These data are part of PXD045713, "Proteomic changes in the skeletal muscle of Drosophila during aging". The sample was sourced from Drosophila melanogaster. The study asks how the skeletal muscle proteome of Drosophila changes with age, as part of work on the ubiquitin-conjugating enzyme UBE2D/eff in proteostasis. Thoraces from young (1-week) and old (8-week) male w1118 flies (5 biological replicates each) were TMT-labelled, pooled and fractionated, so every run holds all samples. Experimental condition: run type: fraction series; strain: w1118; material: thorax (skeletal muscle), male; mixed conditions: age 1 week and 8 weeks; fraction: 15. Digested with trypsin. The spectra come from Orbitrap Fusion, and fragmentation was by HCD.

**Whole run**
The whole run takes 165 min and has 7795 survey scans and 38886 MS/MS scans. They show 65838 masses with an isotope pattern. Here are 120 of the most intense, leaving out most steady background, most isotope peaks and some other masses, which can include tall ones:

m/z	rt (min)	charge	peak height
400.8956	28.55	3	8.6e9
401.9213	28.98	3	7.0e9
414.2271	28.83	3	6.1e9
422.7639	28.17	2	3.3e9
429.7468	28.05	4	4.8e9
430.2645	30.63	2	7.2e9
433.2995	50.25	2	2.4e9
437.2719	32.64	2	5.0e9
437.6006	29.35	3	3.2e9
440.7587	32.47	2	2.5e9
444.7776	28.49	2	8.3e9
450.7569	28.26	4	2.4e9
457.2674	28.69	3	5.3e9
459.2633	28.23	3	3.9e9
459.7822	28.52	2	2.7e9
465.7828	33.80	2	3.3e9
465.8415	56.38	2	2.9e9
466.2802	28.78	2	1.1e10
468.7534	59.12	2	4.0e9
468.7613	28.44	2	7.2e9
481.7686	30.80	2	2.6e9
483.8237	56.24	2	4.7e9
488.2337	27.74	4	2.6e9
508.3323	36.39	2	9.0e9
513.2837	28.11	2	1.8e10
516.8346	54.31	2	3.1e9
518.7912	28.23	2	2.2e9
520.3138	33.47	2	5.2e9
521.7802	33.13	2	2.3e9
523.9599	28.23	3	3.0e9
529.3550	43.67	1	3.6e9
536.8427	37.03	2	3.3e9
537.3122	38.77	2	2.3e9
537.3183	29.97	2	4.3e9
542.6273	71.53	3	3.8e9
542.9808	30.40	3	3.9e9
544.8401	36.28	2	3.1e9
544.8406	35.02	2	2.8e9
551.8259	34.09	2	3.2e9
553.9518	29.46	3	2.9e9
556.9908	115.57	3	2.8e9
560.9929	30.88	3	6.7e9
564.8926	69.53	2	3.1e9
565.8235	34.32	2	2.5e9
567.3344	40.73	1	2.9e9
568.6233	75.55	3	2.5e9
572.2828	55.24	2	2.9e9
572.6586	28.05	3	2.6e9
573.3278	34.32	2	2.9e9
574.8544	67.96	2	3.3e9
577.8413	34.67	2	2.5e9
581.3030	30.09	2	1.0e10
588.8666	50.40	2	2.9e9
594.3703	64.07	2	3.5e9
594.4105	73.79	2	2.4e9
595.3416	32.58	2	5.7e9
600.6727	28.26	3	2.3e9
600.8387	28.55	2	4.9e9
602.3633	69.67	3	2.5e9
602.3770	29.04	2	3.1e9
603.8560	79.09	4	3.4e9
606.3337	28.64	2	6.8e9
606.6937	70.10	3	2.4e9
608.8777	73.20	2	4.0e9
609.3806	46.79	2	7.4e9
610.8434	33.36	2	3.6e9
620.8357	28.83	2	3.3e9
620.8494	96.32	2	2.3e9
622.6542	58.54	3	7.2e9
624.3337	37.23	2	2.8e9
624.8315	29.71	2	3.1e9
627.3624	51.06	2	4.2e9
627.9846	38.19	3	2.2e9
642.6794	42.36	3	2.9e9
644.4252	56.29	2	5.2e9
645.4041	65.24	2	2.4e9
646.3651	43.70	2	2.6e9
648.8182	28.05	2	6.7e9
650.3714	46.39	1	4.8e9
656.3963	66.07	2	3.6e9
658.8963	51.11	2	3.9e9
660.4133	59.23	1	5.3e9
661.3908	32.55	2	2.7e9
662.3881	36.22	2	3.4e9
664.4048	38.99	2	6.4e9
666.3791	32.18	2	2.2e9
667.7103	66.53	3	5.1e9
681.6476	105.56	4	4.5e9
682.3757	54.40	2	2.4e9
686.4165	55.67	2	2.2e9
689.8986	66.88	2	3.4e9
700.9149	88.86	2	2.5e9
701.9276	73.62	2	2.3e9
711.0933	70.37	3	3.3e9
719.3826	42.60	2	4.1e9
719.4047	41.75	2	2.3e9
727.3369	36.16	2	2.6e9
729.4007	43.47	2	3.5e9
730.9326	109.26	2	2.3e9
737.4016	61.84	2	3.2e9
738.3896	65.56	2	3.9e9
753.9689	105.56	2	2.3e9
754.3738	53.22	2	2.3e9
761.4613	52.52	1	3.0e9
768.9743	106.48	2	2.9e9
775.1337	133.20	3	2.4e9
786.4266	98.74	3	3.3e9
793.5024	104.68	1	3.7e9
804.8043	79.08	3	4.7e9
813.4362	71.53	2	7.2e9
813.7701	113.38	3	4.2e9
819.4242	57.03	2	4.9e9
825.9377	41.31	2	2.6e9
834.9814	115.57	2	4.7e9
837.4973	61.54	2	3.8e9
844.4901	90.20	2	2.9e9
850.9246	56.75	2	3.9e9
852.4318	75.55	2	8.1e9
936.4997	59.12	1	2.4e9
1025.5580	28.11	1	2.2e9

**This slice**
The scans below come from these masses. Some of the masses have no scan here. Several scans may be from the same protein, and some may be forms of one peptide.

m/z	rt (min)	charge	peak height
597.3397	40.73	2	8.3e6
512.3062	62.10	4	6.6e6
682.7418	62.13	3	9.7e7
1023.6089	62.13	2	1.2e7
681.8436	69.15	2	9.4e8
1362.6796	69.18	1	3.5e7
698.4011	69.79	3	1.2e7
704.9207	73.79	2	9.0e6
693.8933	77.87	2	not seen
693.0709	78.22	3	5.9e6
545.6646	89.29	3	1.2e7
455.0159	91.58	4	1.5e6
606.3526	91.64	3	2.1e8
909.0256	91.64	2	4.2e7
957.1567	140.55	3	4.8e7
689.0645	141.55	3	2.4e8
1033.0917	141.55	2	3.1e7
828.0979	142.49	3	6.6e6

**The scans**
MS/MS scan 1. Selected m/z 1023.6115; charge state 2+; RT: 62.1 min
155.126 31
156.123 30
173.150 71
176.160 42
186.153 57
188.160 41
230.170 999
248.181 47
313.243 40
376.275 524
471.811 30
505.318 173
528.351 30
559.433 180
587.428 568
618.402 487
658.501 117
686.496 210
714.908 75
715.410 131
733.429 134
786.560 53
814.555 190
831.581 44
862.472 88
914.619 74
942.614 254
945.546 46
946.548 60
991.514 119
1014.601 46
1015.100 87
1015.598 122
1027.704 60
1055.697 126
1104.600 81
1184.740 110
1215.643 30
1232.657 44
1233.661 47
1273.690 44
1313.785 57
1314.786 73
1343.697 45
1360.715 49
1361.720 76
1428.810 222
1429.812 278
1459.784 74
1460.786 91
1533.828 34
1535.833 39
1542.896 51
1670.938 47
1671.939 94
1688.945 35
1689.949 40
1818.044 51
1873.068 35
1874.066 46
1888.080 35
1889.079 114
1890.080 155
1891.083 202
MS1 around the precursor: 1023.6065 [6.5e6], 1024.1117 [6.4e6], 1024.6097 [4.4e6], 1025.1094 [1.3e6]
What each peak is:
376.275 y1
505.318 y2
618.402 y3
733.429 y4
862.472 y5
991.514 y6
1104.600 y7
1232.657 y8
1360.715 y9
1459.784 y10
587.428 b1
686.496 b2
814.555 b3
942.614 b4
1055.697 b5
528.351 b5^2
1184.740 b6
1313.785 b7
1428.810 b8
714.908 b8^2
1670.938 b10
1343.697 y9-NH3
559.433 a1
658.501 a2
786.560 a3
914.619 a4
1027.704 a5
1014.601 precursor-H2O^2
1015.100 precursor-NH3^2
230.170 whole tag
1015.598 precursor-NH3^2 13C
1233.661 y8 13C
1314.786 b7 13C
1361.720 y9 13C
1429.812 b8 13C
1460.786 y10 13C
1671.939 b10 13C
Top candidate: [TMT6plex]-K[TMT6plex]VQQIEEDLEK[TMT6plex], near certain, 99%

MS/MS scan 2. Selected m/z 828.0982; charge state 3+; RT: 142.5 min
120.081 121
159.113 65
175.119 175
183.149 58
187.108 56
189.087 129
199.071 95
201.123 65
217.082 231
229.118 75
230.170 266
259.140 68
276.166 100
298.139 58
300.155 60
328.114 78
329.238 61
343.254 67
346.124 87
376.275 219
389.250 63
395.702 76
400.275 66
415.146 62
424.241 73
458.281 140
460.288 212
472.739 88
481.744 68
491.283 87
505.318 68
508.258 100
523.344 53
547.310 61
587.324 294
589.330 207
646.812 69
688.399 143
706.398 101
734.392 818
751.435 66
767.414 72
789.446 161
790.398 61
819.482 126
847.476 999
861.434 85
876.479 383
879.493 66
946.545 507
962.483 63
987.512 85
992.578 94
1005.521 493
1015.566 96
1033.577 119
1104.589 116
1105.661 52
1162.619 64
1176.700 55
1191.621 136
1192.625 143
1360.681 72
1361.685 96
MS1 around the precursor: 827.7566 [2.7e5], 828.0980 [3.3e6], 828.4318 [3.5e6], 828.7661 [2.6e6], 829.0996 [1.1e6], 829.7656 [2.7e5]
What each peak is:
175.119 y1
276.166 y2
389.250 y3
460.288 y4
589.330 y5
688.399 y6
789.446 y7
876.479 y8
1005.521 y9
1104.589 y10
1191.621 y11
343.254 b1
458.281 b2
587.324 b3
734.392 b4
847.476 b5
946.545 b6
1033.577 b7
1162.619 b8
259.140 y2-NH3
987.512 y9-H2O
1015.566 b7-H2O
1360.681 b10-H2O
706.398 a4
819.482 a5
159.113 int(VS-CO)
187.108 int(VS)
189.087 int(ST)
199.071 int(SE-H2O)
201.123 int(TV)
217.082 int(SE)
229.118 int(VE)
300.155 int(VEA)
328.114 int(SEE-H2O)
346.124 int(SEE)
120.081 Imm-F
230.170 whole tag
1192.625 y11 13C
1361.685 b10-H2O 13C
Top candidate: [TMT6plex]-LDEFLVSEESVESTVEALTR, near certain, 99%

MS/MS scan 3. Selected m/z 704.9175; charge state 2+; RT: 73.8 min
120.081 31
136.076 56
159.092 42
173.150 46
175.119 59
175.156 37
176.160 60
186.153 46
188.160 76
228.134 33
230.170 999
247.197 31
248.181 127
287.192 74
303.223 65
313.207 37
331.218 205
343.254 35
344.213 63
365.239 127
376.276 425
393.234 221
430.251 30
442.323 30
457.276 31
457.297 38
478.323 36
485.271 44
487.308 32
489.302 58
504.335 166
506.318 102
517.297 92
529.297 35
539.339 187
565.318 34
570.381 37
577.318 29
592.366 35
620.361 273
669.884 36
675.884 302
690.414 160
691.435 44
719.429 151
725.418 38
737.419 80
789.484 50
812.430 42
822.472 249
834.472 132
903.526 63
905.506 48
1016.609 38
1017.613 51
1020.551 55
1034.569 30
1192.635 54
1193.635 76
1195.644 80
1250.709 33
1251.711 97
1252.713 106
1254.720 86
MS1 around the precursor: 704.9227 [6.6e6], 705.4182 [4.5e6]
What each peak is:
376.276 y1
504.335 y2
690.414 y3
789.484 y4
903.526 y5
1016.609 y6
393.234 b1
506.318 b2
620.361 b3
719.429 b4
905.506 b5
487.308 y2-NH3
365.239 a1
478.323 a2
592.366 a3
691.435 a4
136.076 Imm-Y
159.092 Imm-W
230.170 whole tag
Top candidate: [TMT6plex]-YLNVWQK[TMT6plex], very likely, 90%

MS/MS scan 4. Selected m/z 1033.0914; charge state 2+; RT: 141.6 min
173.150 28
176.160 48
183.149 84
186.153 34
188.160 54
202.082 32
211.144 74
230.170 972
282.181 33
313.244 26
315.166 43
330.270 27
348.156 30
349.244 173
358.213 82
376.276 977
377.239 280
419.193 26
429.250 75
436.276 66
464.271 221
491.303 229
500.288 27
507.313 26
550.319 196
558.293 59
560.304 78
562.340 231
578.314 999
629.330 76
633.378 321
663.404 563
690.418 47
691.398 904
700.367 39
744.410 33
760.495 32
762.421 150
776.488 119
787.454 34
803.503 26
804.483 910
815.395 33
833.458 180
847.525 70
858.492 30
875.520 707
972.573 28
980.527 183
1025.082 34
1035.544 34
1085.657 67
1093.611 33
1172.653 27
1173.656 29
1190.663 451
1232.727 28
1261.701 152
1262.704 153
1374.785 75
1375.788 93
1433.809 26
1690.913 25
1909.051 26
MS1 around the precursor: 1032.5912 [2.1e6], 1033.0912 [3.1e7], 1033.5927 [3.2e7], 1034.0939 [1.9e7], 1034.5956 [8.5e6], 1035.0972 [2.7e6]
What each peak is:
376.276 y1
491.303 y2
562.340 y3
633.378 y4
762.421 y5
833.458 y6
980.527 y7
1093.611 y8
1190.663 y9
1261.701 y10
1374.785 y11
377.239 b1
464.271 b2
578.314 b3
691.398 b4
804.483 b5
875.520 b6
972.573 b7
1085.657 b8
1232.727 b9
744.410 y5-H2O
1172.653 y9-H2O
560.304 b3-H2O
787.454 b5-NH3
858.492 b6-NH3
349.244 a1
436.276 a2
550.319 a3
663.404 a4
776.488 a5
847.525 a6
183.149 int(PI-CO)
202.082 int(SN)
211.144 int(PI)
282.181 int(LAP)
315.166 int(SNI)
348.156 int(FAE)
358.213 int(PIF)
419.193 int(FAEA)
429.250 int(APIF)
558.293 int(PIFAE)
629.330 int(PIFAEA)
230.170 whole tag
1173.656 y9-H2O 13C
1262.704 y10 13C
1375.788 y11 13C
Top candidate: [TMT6plex]-FSNILAPIFAEAADK[TMT6plex], near certain, 99%

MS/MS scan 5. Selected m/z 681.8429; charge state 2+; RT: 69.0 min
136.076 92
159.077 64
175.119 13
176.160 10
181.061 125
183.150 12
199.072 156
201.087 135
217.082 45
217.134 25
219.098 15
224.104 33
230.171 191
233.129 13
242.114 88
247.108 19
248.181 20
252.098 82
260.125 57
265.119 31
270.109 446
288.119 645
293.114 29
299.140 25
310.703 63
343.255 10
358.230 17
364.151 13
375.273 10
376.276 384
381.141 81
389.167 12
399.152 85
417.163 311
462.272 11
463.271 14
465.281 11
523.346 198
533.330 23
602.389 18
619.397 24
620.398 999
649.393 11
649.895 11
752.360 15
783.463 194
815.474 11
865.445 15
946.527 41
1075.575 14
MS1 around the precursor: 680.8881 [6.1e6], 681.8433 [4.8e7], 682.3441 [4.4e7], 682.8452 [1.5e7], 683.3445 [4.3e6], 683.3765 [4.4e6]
What each peak is:
376.276 y1
523.346 y2
620.398 y3
783.463 y4
946.527 y5
1075.575 y6
217.082 b2
288.119 b3
417.163 b4
602.389 y3-H2O
199.072 b2-H2O
270.109 b3-H2O
399.152 b4-H2O
260.125 a3
389.167 a4
159.077 int(SA)
201.087 int(AE)
265.119 int(EY-CO)
293.114 int(EY)
364.151 int(AEY)
136.076 Imm-Y
230.171 whole tag
Top candidate: [Acetyl]-SSAEYYPFK[TMT6plex], near certain, 99%

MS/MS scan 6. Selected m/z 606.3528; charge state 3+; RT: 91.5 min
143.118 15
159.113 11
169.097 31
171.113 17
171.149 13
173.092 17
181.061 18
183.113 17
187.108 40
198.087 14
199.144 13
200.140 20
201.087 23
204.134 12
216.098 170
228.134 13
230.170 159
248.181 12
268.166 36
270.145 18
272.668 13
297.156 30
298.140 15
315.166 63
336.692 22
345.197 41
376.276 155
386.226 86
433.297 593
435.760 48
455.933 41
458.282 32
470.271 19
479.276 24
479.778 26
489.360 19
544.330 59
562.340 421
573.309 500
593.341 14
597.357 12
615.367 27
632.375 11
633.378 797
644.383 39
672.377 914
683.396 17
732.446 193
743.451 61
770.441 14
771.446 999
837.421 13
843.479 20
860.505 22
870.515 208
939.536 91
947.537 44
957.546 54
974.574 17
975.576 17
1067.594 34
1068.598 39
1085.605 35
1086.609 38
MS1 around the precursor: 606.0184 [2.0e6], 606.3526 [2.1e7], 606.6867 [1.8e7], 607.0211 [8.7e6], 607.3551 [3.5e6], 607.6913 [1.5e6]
What each peak is:
376.276 y1
433.297 y2
562.340 y3
633.378 y4
732.446 y5
860.505 y6
947.537 y7
345.197 b1
458.282 b2
573.309 b3
672.377 b4
771.446 b5
870.515 b6
957.546 b7
1085.605 b8
544.330 y3-H2O
272.668 y3-H2O^2
615.367 y4-H2O
843.479 y6-NH3
939.536 b7-H2O
1067.594 b8-H2O
644.383 a4
743.451 a5
143.118 int(VA-CO)
159.113 int(VS-CO)
169.097 int(VS-H2O)
171.113 int(VA)
171.149 int(VV-CO)
173.092 int(AE-CO)
187.108 int(VS)
198.087 int(SQ-H2O)
199.144 int(VV)
200.140 int(QV-CO)
201.087 int(AE)
216.098 int(SQ)
228.134 int(QV)
297.156 int(VSQ-H2O)
315.166 int(VSQ)
230.170 whole tag
1068.598 b8-H2O 13C
1086.609 b8 13C
Top candidate: [TMT6plex]-DLDVVVSQVAEGK[TMT6plex], near certain, 99%

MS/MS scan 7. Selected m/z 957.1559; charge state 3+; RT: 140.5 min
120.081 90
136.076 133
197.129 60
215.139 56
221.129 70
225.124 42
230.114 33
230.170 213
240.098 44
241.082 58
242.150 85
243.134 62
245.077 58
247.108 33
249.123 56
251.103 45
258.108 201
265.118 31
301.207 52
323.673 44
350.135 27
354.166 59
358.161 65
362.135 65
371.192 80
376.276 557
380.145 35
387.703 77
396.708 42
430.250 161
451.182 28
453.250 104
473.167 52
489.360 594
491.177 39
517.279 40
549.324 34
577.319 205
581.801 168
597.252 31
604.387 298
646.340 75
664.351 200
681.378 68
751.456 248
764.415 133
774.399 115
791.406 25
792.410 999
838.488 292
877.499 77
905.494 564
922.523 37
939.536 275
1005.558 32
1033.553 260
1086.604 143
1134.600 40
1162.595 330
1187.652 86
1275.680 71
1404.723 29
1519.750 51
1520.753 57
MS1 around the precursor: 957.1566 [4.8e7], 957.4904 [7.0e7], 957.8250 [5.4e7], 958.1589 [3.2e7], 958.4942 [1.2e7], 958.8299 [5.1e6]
What each peak is:
376.276 y1
489.360 y2
604.387 y3
751.456 y4
838.488 y5
939.536 y6
1086.604 y7
1187.652 y8
301.207 b1
430.250 b2
577.319 b3
664.351 b4
792.410 b5
905.494 b6
1033.553 b7
1162.595 b8
1275.680 b9
1404.723 b10
1519.750 b11
646.340 b4-H2O
774.399 b5-H2O
549.324 a3
764.415 a5
877.499 a6
1005.558 a7
1134.600 a8
215.139 int(EI-CO)
221.129 int(TF-CO)
225.124 int(EI-H2O)
230.114 int(QE-CO)
240.098 int(QE-H2O)
242.150 int(QI)
243.134 int(EI)
245.077 int(ED)
247.108 int(YT-H2O)
249.123 int(TF)
258.108 int(QE)
265.118 int(YT)
350.135 int(SFD)
358.161 int(IED)
362.135 int(DYT-H2O)
371.192 int(IQE)
380.145 int(DYT)
451.182 int(TSFD)
120.081 Imm-F
136.076 Imm-Y
230.170 whole tag
1520.753 b11 13C
Top candidate: [TMT6plex]-AEFSQIQEIEDYTFTSFDIK[TMT6plex], near certain, 99%

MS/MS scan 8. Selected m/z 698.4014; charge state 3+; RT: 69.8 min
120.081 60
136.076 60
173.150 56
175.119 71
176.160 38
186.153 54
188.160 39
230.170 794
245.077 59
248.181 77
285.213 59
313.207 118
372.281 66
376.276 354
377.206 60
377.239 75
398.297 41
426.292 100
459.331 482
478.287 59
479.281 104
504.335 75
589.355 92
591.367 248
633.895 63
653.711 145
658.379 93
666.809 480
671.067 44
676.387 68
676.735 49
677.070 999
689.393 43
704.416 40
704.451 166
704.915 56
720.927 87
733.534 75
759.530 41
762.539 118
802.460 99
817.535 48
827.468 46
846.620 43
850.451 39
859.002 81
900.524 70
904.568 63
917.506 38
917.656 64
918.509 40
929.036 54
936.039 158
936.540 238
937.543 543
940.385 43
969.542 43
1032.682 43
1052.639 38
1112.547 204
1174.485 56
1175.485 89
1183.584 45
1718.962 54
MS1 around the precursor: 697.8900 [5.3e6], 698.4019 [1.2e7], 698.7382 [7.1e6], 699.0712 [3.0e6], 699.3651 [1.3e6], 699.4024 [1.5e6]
What each peak is:
376.276 y1
733.534 y2
846.620 y3
917.656 y4
459.331 y4^2
1032.682 y5
633.895 y7^2
720.927 y9^2
802.460 y10^2
859.002 y11^2
377.206 b1
426.292 b2-CH4SO
589.355 b3-CH4SO
676.387 b4-CH4SO
850.451 b6-CH4SO
1112.547 b8-CH4SO
1183.584 b9-CH4SO
677.070 precursor-CH4SO^3
120.081 Imm-F
136.076 Imm-Y
230.170 whole tag
Top candidate: [TMT6plex]-M[Oxidation]LYSSSFDALK[TMT6plex]K[TMT6plex], near certain, 99%

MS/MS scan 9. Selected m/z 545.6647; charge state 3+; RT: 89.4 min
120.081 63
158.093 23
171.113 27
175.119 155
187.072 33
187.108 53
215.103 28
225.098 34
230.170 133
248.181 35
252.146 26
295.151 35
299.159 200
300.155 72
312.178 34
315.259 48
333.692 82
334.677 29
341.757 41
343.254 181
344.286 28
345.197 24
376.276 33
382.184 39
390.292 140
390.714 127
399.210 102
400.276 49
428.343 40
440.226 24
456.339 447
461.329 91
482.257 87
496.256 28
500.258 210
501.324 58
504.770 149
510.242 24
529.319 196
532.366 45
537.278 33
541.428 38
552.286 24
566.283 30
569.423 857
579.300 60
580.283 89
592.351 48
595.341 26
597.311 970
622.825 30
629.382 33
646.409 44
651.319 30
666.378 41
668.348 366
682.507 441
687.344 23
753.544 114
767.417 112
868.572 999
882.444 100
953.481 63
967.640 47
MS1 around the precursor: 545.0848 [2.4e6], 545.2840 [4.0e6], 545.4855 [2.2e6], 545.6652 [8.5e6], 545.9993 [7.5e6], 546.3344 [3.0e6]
What each peak is:
175.119 y1
312.178 y2
399.210 y3
500.258 y4
597.311 y5
299.159 y5^2
668.348 y6
334.677 y6^2
767.417 y7
882.444 y8
953.481 y9
343.254 b1
456.339 b2
569.423 b3
682.507 b4
753.544 b5
868.572 b6
967.640 b7
158.093 y1-NH3
295.151 y2-NH3
382.184 y3-NH3
579.300 y5-H2O
580.283 y5-NH3
651.319 y6-NH3
315.259 a1
428.343 a2
541.428 a3
171.113 int(VA)
187.072 int(AD)
187.108 int(DV-CO)
215.103 int(DV)
225.098 int(SH)
300.155 int(LAD)
230.170 whole tag
Top candidate: [TMT6plex]-LIILADVAPTSHR, near certain, 99%

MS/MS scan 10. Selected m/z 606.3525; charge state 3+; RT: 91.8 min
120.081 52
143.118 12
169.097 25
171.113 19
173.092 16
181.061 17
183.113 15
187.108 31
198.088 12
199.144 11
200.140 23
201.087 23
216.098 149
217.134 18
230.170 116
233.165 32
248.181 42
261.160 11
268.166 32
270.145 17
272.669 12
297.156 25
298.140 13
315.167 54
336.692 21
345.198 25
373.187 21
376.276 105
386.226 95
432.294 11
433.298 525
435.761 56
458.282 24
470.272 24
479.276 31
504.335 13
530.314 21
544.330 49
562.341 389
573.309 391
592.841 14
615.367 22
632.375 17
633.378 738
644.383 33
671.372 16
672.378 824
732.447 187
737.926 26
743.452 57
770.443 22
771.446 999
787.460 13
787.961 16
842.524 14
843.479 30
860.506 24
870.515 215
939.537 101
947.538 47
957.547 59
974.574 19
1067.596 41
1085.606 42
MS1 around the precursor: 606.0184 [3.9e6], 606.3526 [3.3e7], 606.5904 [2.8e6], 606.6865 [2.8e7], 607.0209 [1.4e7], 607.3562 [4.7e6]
Same precursor as scan 6 and at about the same time. The peaks in common include that scan's b8, y1, y2, y3, y4, y5, y6 and y7.
What each peak is:
376.276 y1
433.298 y2
562.341 y3
633.378 y4
732.447 y5
860.506 y6
947.538 y7
345.198 b1
458.282 b2
573.309 b3
672.378 b4
771.446 b5
870.515 b6
957.547 b7
1085.606 b8
544.330 y3-H2O
272.669 y3-H2O^2
615.367 y4-H2O
843.479 y6-NH3
939.537 b7-H2O
1067.596 b8-H2O
644.383 a4
743.452 a5
842.524 a6
143.118 int(VA-CO)
169.097 int(VS-H2O)
171.113 int(VA)
173.092 int(AE-CO)
187.108 int(VS)
198.088 int(SQ-H2O)
199.144 int(VV)
201.087 int(AE)
216.098 int(SQ)
297.156 int(VSQ-H2O)
315.167 int(VSQ)
230.170 whole tag
Top candidate: [TMT6plex]-DLDVVVSQVAEGK[TMT6plex], near certain, 99%

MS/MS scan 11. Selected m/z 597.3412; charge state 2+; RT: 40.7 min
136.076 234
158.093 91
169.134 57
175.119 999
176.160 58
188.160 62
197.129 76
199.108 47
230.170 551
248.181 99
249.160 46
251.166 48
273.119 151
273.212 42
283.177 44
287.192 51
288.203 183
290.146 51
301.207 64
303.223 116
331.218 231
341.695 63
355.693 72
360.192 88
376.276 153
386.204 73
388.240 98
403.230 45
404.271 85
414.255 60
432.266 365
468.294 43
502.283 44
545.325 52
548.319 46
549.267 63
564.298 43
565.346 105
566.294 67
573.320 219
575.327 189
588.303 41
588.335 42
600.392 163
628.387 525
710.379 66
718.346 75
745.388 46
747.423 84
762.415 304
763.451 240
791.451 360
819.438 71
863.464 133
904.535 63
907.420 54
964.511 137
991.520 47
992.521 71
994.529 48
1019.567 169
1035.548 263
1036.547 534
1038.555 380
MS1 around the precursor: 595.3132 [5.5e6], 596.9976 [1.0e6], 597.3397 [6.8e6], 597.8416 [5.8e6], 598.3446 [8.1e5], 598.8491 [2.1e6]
What each peak is:
175.119 y1
290.146 y2
403.230 y3
566.294 y4
762.415 y6
863.464 y7
331.218 b1
432.266 b2
628.387 b4
791.451 b5
904.535 b6
1019.567 b7
158.093 y1-NH3
273.119 y2-NH3
386.204 y3-NH3
549.267 y4-NH3
745.388 y6-NH3
414.255 b2-H2O
303.223 a1
404.271 a2
600.392 a4
763.451 a5
588.335 precursor-H2O^2
169.134 int(PV-CO)
197.129 int(PV)
199.108 int(TP)
360.192 int(PVY)
588.303 int(PVYLD)
136.076 Imm-Y
230.170 whole tag
Top candidate: [TMT6plex]-TTPVYLDR, near certain, 99%

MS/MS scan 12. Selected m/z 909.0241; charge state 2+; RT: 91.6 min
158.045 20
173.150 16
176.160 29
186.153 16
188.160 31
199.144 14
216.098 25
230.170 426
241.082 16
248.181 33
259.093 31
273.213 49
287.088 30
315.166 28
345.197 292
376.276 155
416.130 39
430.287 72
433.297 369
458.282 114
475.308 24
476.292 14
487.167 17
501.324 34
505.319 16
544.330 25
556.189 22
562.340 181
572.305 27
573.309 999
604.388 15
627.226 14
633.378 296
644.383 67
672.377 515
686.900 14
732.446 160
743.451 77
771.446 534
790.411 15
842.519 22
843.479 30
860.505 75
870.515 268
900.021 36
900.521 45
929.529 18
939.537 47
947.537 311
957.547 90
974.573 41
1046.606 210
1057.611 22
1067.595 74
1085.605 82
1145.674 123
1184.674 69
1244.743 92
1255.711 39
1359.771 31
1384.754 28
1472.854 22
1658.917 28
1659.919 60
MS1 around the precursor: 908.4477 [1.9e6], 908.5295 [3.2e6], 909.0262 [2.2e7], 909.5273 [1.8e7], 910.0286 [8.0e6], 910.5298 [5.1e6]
The same neutral mass as scan 10, at another charge and at about the same time. Recurring here: scan 10's b8, y1, y2, y3, y4, y5, y6 and y7.
What each peak is:
376.276 y1
433.297 y2
562.340 y3
633.378 y4
732.446 y5
860.505 y6
947.537 y7
1046.606 y8
1145.674 y9
1244.743 y10
1359.771 y11
1472.854 y12
345.197 b1
458.282 b2
573.309 b3
672.377 b4
771.446 b5
870.515 b6
957.547 b7
1085.605 b8
1184.674 b9
1255.711 b10
1384.754 b11
544.330 y3-H2O
843.479 y6-NH3
929.529 y7-H2O
939.537 b7-H2O
1067.595 b8-H2O
430.287 a2
644.383 a4
743.451 a5
842.519 a6
1057.611 a8
900.021 precursor-H2O^2
900.521 precursor-NH3^2
199.144 int(VV)
216.098 int(SQ)
315.166 int(VSQ)
230.170 whole tag
Top candidate: [TMT6plex]-DLDVVVSQVAEGK[TMT6plex], near certain, 99%

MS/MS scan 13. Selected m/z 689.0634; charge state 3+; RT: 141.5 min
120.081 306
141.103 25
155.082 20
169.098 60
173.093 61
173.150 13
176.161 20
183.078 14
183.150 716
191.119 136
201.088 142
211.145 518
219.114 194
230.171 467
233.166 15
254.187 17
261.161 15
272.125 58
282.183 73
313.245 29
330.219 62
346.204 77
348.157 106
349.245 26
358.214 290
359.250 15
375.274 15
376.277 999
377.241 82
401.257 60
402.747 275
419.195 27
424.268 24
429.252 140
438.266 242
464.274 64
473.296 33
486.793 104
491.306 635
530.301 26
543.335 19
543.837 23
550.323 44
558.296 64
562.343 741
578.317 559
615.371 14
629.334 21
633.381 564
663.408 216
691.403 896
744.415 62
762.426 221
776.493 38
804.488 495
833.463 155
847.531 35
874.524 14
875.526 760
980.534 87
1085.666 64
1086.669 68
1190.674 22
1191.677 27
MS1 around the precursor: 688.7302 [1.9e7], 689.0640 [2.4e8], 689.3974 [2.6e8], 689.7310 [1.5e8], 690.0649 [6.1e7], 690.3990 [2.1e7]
The same neutral mass as scan 4, in a different charge state and at about the same time. The peaks in common include that scan's y1, y2, y3, y4, y5, y6, y7 and y9.
What each peak is:
376.277 y1
491.306 y2
562.343 y3
633.381 y4
762.426 y5
833.463 y6
980.534 y7
1190.674 y9
377.241 b1
464.274 b2
578.317 b3
691.403 b4
804.488 b5
875.526 b6
1085.666 b8
359.250 y1-NH3
473.296 y2-H2O
615.371 y4-H2O
744.415 y5-H2O
349.245 a1
550.323 a3
663.408 a4
776.493 a5
847.531 a6
141.103 int(AP-CO)
169.098 int(AP)
173.093 int(AE-CO)
183.078 int(AE-H2O)
183.150 int(PI-CO)
191.119 int(FA-CO)
201.088 int(AE)
211.145 int(PI)
219.114 int(FA)
233.166 int(IF-CO)
261.161 int(IF)
272.125 int(AEA)
282.183 int(LAP)
348.157 int(FAE)
358.214 int(PIF)
419.195 int(FAEA)
429.252 int(APIF)
558.296 int(PIFAE)
629.334 int(PIFAEA)
120.081 Imm-F
230.171 whole tag
1086.669 b8 13C
1191.677 y9 13C
Top candidate: [TMT6plex]-FSNILAPIFAEAADK[TMT6plex], near certain, 99%

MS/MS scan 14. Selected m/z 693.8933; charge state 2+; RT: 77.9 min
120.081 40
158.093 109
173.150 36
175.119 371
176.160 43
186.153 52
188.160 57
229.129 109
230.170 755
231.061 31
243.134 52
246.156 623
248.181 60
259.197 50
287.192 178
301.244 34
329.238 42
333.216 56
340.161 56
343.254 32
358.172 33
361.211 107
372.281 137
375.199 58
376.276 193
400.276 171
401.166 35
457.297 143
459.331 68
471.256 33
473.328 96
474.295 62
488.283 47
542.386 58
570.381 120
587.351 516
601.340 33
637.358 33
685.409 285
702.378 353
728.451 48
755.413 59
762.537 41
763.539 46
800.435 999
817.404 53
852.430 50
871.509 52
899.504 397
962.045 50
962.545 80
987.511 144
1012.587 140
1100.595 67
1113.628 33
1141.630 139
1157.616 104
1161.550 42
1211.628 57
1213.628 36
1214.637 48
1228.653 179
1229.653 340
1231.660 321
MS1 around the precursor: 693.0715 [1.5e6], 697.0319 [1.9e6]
What each peak is:
175.119 y1
246.156 y2
375.199 y3
488.283 y4
587.351 y5
702.378 y6
817.404 y7
987.511 y9
1100.595 y10
287.192 b1
400.276 b2
457.297 b3
570.381 b4
685.409 b5
800.435 b6
899.504 b7
1012.587 b8
1141.630 b9
158.093 y1-NH3
229.129 y2-NH3
358.172 y3-NH3
471.256 y4-NH3
259.197 a1
372.281 a2
542.386 a4
871.509 a7
1113.628 a9
231.061 int(DD)
243.134 int(LE)
401.166 int(GLDD)
230.170 whole tag
Top candidate: [TMT6plex]-GLGLDDVLEAR, near certain, 99%

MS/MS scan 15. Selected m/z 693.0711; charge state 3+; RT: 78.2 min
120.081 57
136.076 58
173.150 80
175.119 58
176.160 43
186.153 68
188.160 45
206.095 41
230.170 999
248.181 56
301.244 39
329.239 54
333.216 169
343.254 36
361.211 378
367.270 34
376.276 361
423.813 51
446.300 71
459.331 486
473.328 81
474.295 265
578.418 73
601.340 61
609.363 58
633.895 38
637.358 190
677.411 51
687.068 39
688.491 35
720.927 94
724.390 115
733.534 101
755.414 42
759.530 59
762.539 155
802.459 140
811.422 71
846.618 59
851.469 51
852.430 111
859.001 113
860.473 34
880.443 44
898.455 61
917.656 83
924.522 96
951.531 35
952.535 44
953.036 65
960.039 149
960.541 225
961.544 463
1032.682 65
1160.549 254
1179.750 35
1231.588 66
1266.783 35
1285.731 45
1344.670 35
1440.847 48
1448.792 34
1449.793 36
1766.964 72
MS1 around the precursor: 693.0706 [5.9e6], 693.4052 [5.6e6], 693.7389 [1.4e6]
Compared with scan 8, the neutral mass is about 15.99 Da lighter. Recurring here: scan 8's y3, y4, y4^2, y5, y7^2, y9^2, y10^2 and y11^2. Shifted by that mass: that scan's b1 to 361.211.
What each peak is:
376.276 y1
733.534 y2
367.270 y2^2
846.618 y3
423.813 y3^2
917.656 y4
459.331 y4^2
1032.682 y5
1179.750 y6
1266.783 y7
633.895 y7^2
677.411 y8^2
1440.847 y9
720.927 y9^2
802.459 y10^2
859.001 y11^2
361.211 b1
474.295 b2
637.358 b3
724.390 b4
811.422 b5
898.455 b6
1160.549 b8
1231.588 b9
1344.670 b10
851.469 b11^2
880.443 b6-H2O
333.216 a1
446.300 a2
609.363 a3
687.068 precursor-H2O^3
120.081 Imm-F
136.076 Imm-Y
230.170 whole tag
Top candidate: [TMT6plex]-MLYSSSFDALK[TMT6plex]K[TMT6plex], near certain, 99%

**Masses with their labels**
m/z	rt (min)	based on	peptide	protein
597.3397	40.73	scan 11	[TMT6plex]-TTPVYLDR	ENGase
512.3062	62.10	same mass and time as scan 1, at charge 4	[TMT6plex]-K[TMT6plex]VQQIEEDLEK[TMT6plex]	Tm2
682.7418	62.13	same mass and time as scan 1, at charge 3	[TMT6plex]-K[TMT6plex]VQQIEEDLEK[TMT6plex]	Tm2
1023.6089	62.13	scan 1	[TMT6plex]-K[TMT6plex]VQQIEEDLEK[TMT6plex]	Tm2
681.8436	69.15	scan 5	[Acetyl]-SSAEYYPFK[TMT6plex]	AnxB9
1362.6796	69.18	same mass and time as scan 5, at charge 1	[Acetyl]-SSAEYYPFK[TMT6plex]	AnxB9
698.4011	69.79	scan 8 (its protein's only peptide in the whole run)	[TMT6plex]-M[Oxidation]LYSSSFDALK[TMT6plex]K[TMT6plex]	tsr (rests on one peptide)
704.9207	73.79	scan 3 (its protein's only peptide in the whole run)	[TMT6plex]-YLNVWQK[TMT6plex]	APP-BP1 (rests on one peptide)
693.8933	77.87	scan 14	[TMT6plex]-GLGLDDVLEAR	rept
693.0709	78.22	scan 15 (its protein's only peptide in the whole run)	[TMT6plex]-MLYSSSFDALK[TMT6plex]K[TMT6plex]	tsr (rests on one peptide)
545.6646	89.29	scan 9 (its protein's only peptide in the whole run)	[TMT6plex]-LIILADVAPTSHR	LeuRS-m (rests on one peptide)
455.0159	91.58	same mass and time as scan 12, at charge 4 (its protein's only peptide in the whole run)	[TMT6plex]-DLDVVVSQVAEGK[TMT6plex]	IP09275p (Q29QN8) (rests on one peptide)
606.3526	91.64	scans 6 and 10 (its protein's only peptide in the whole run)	[TMT6plex]-DLDVVVSQVAEGK[TMT6plex]	IP09275p (Q29QN8) (rests on one peptide)
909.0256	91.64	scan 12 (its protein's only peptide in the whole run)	[TMT6plex]-DLDVVVSQVAEGK[TMT6plex]	IP09275p (Q29QN8) (rests on one peptide)
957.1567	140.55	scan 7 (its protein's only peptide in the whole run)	[TMT6plex]-AEFSQIQEIEDYTFTSFDIK[TMT6plex]	Acyp2 (rests on one peptide)
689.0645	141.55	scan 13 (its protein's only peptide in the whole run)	[TMT6plex]-FSNILAPIFAEAADK[TMT6plex]	ERp44 (rests on one peptide)
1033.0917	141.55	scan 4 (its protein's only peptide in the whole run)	[TMT6plex]-FSNILAPIFAEAADK[TMT6plex]	ERp44 (rests on one peptide)
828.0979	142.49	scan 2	[TMT6plex]-LDEFLVSEESVESTVEALTR	ENGase

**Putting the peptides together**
- Scans 2 and 11: 2 peptides of AT22312p (ENGase, Q8T8V2). These scans cover residues 117-124 and 218-237 of its 656 residues.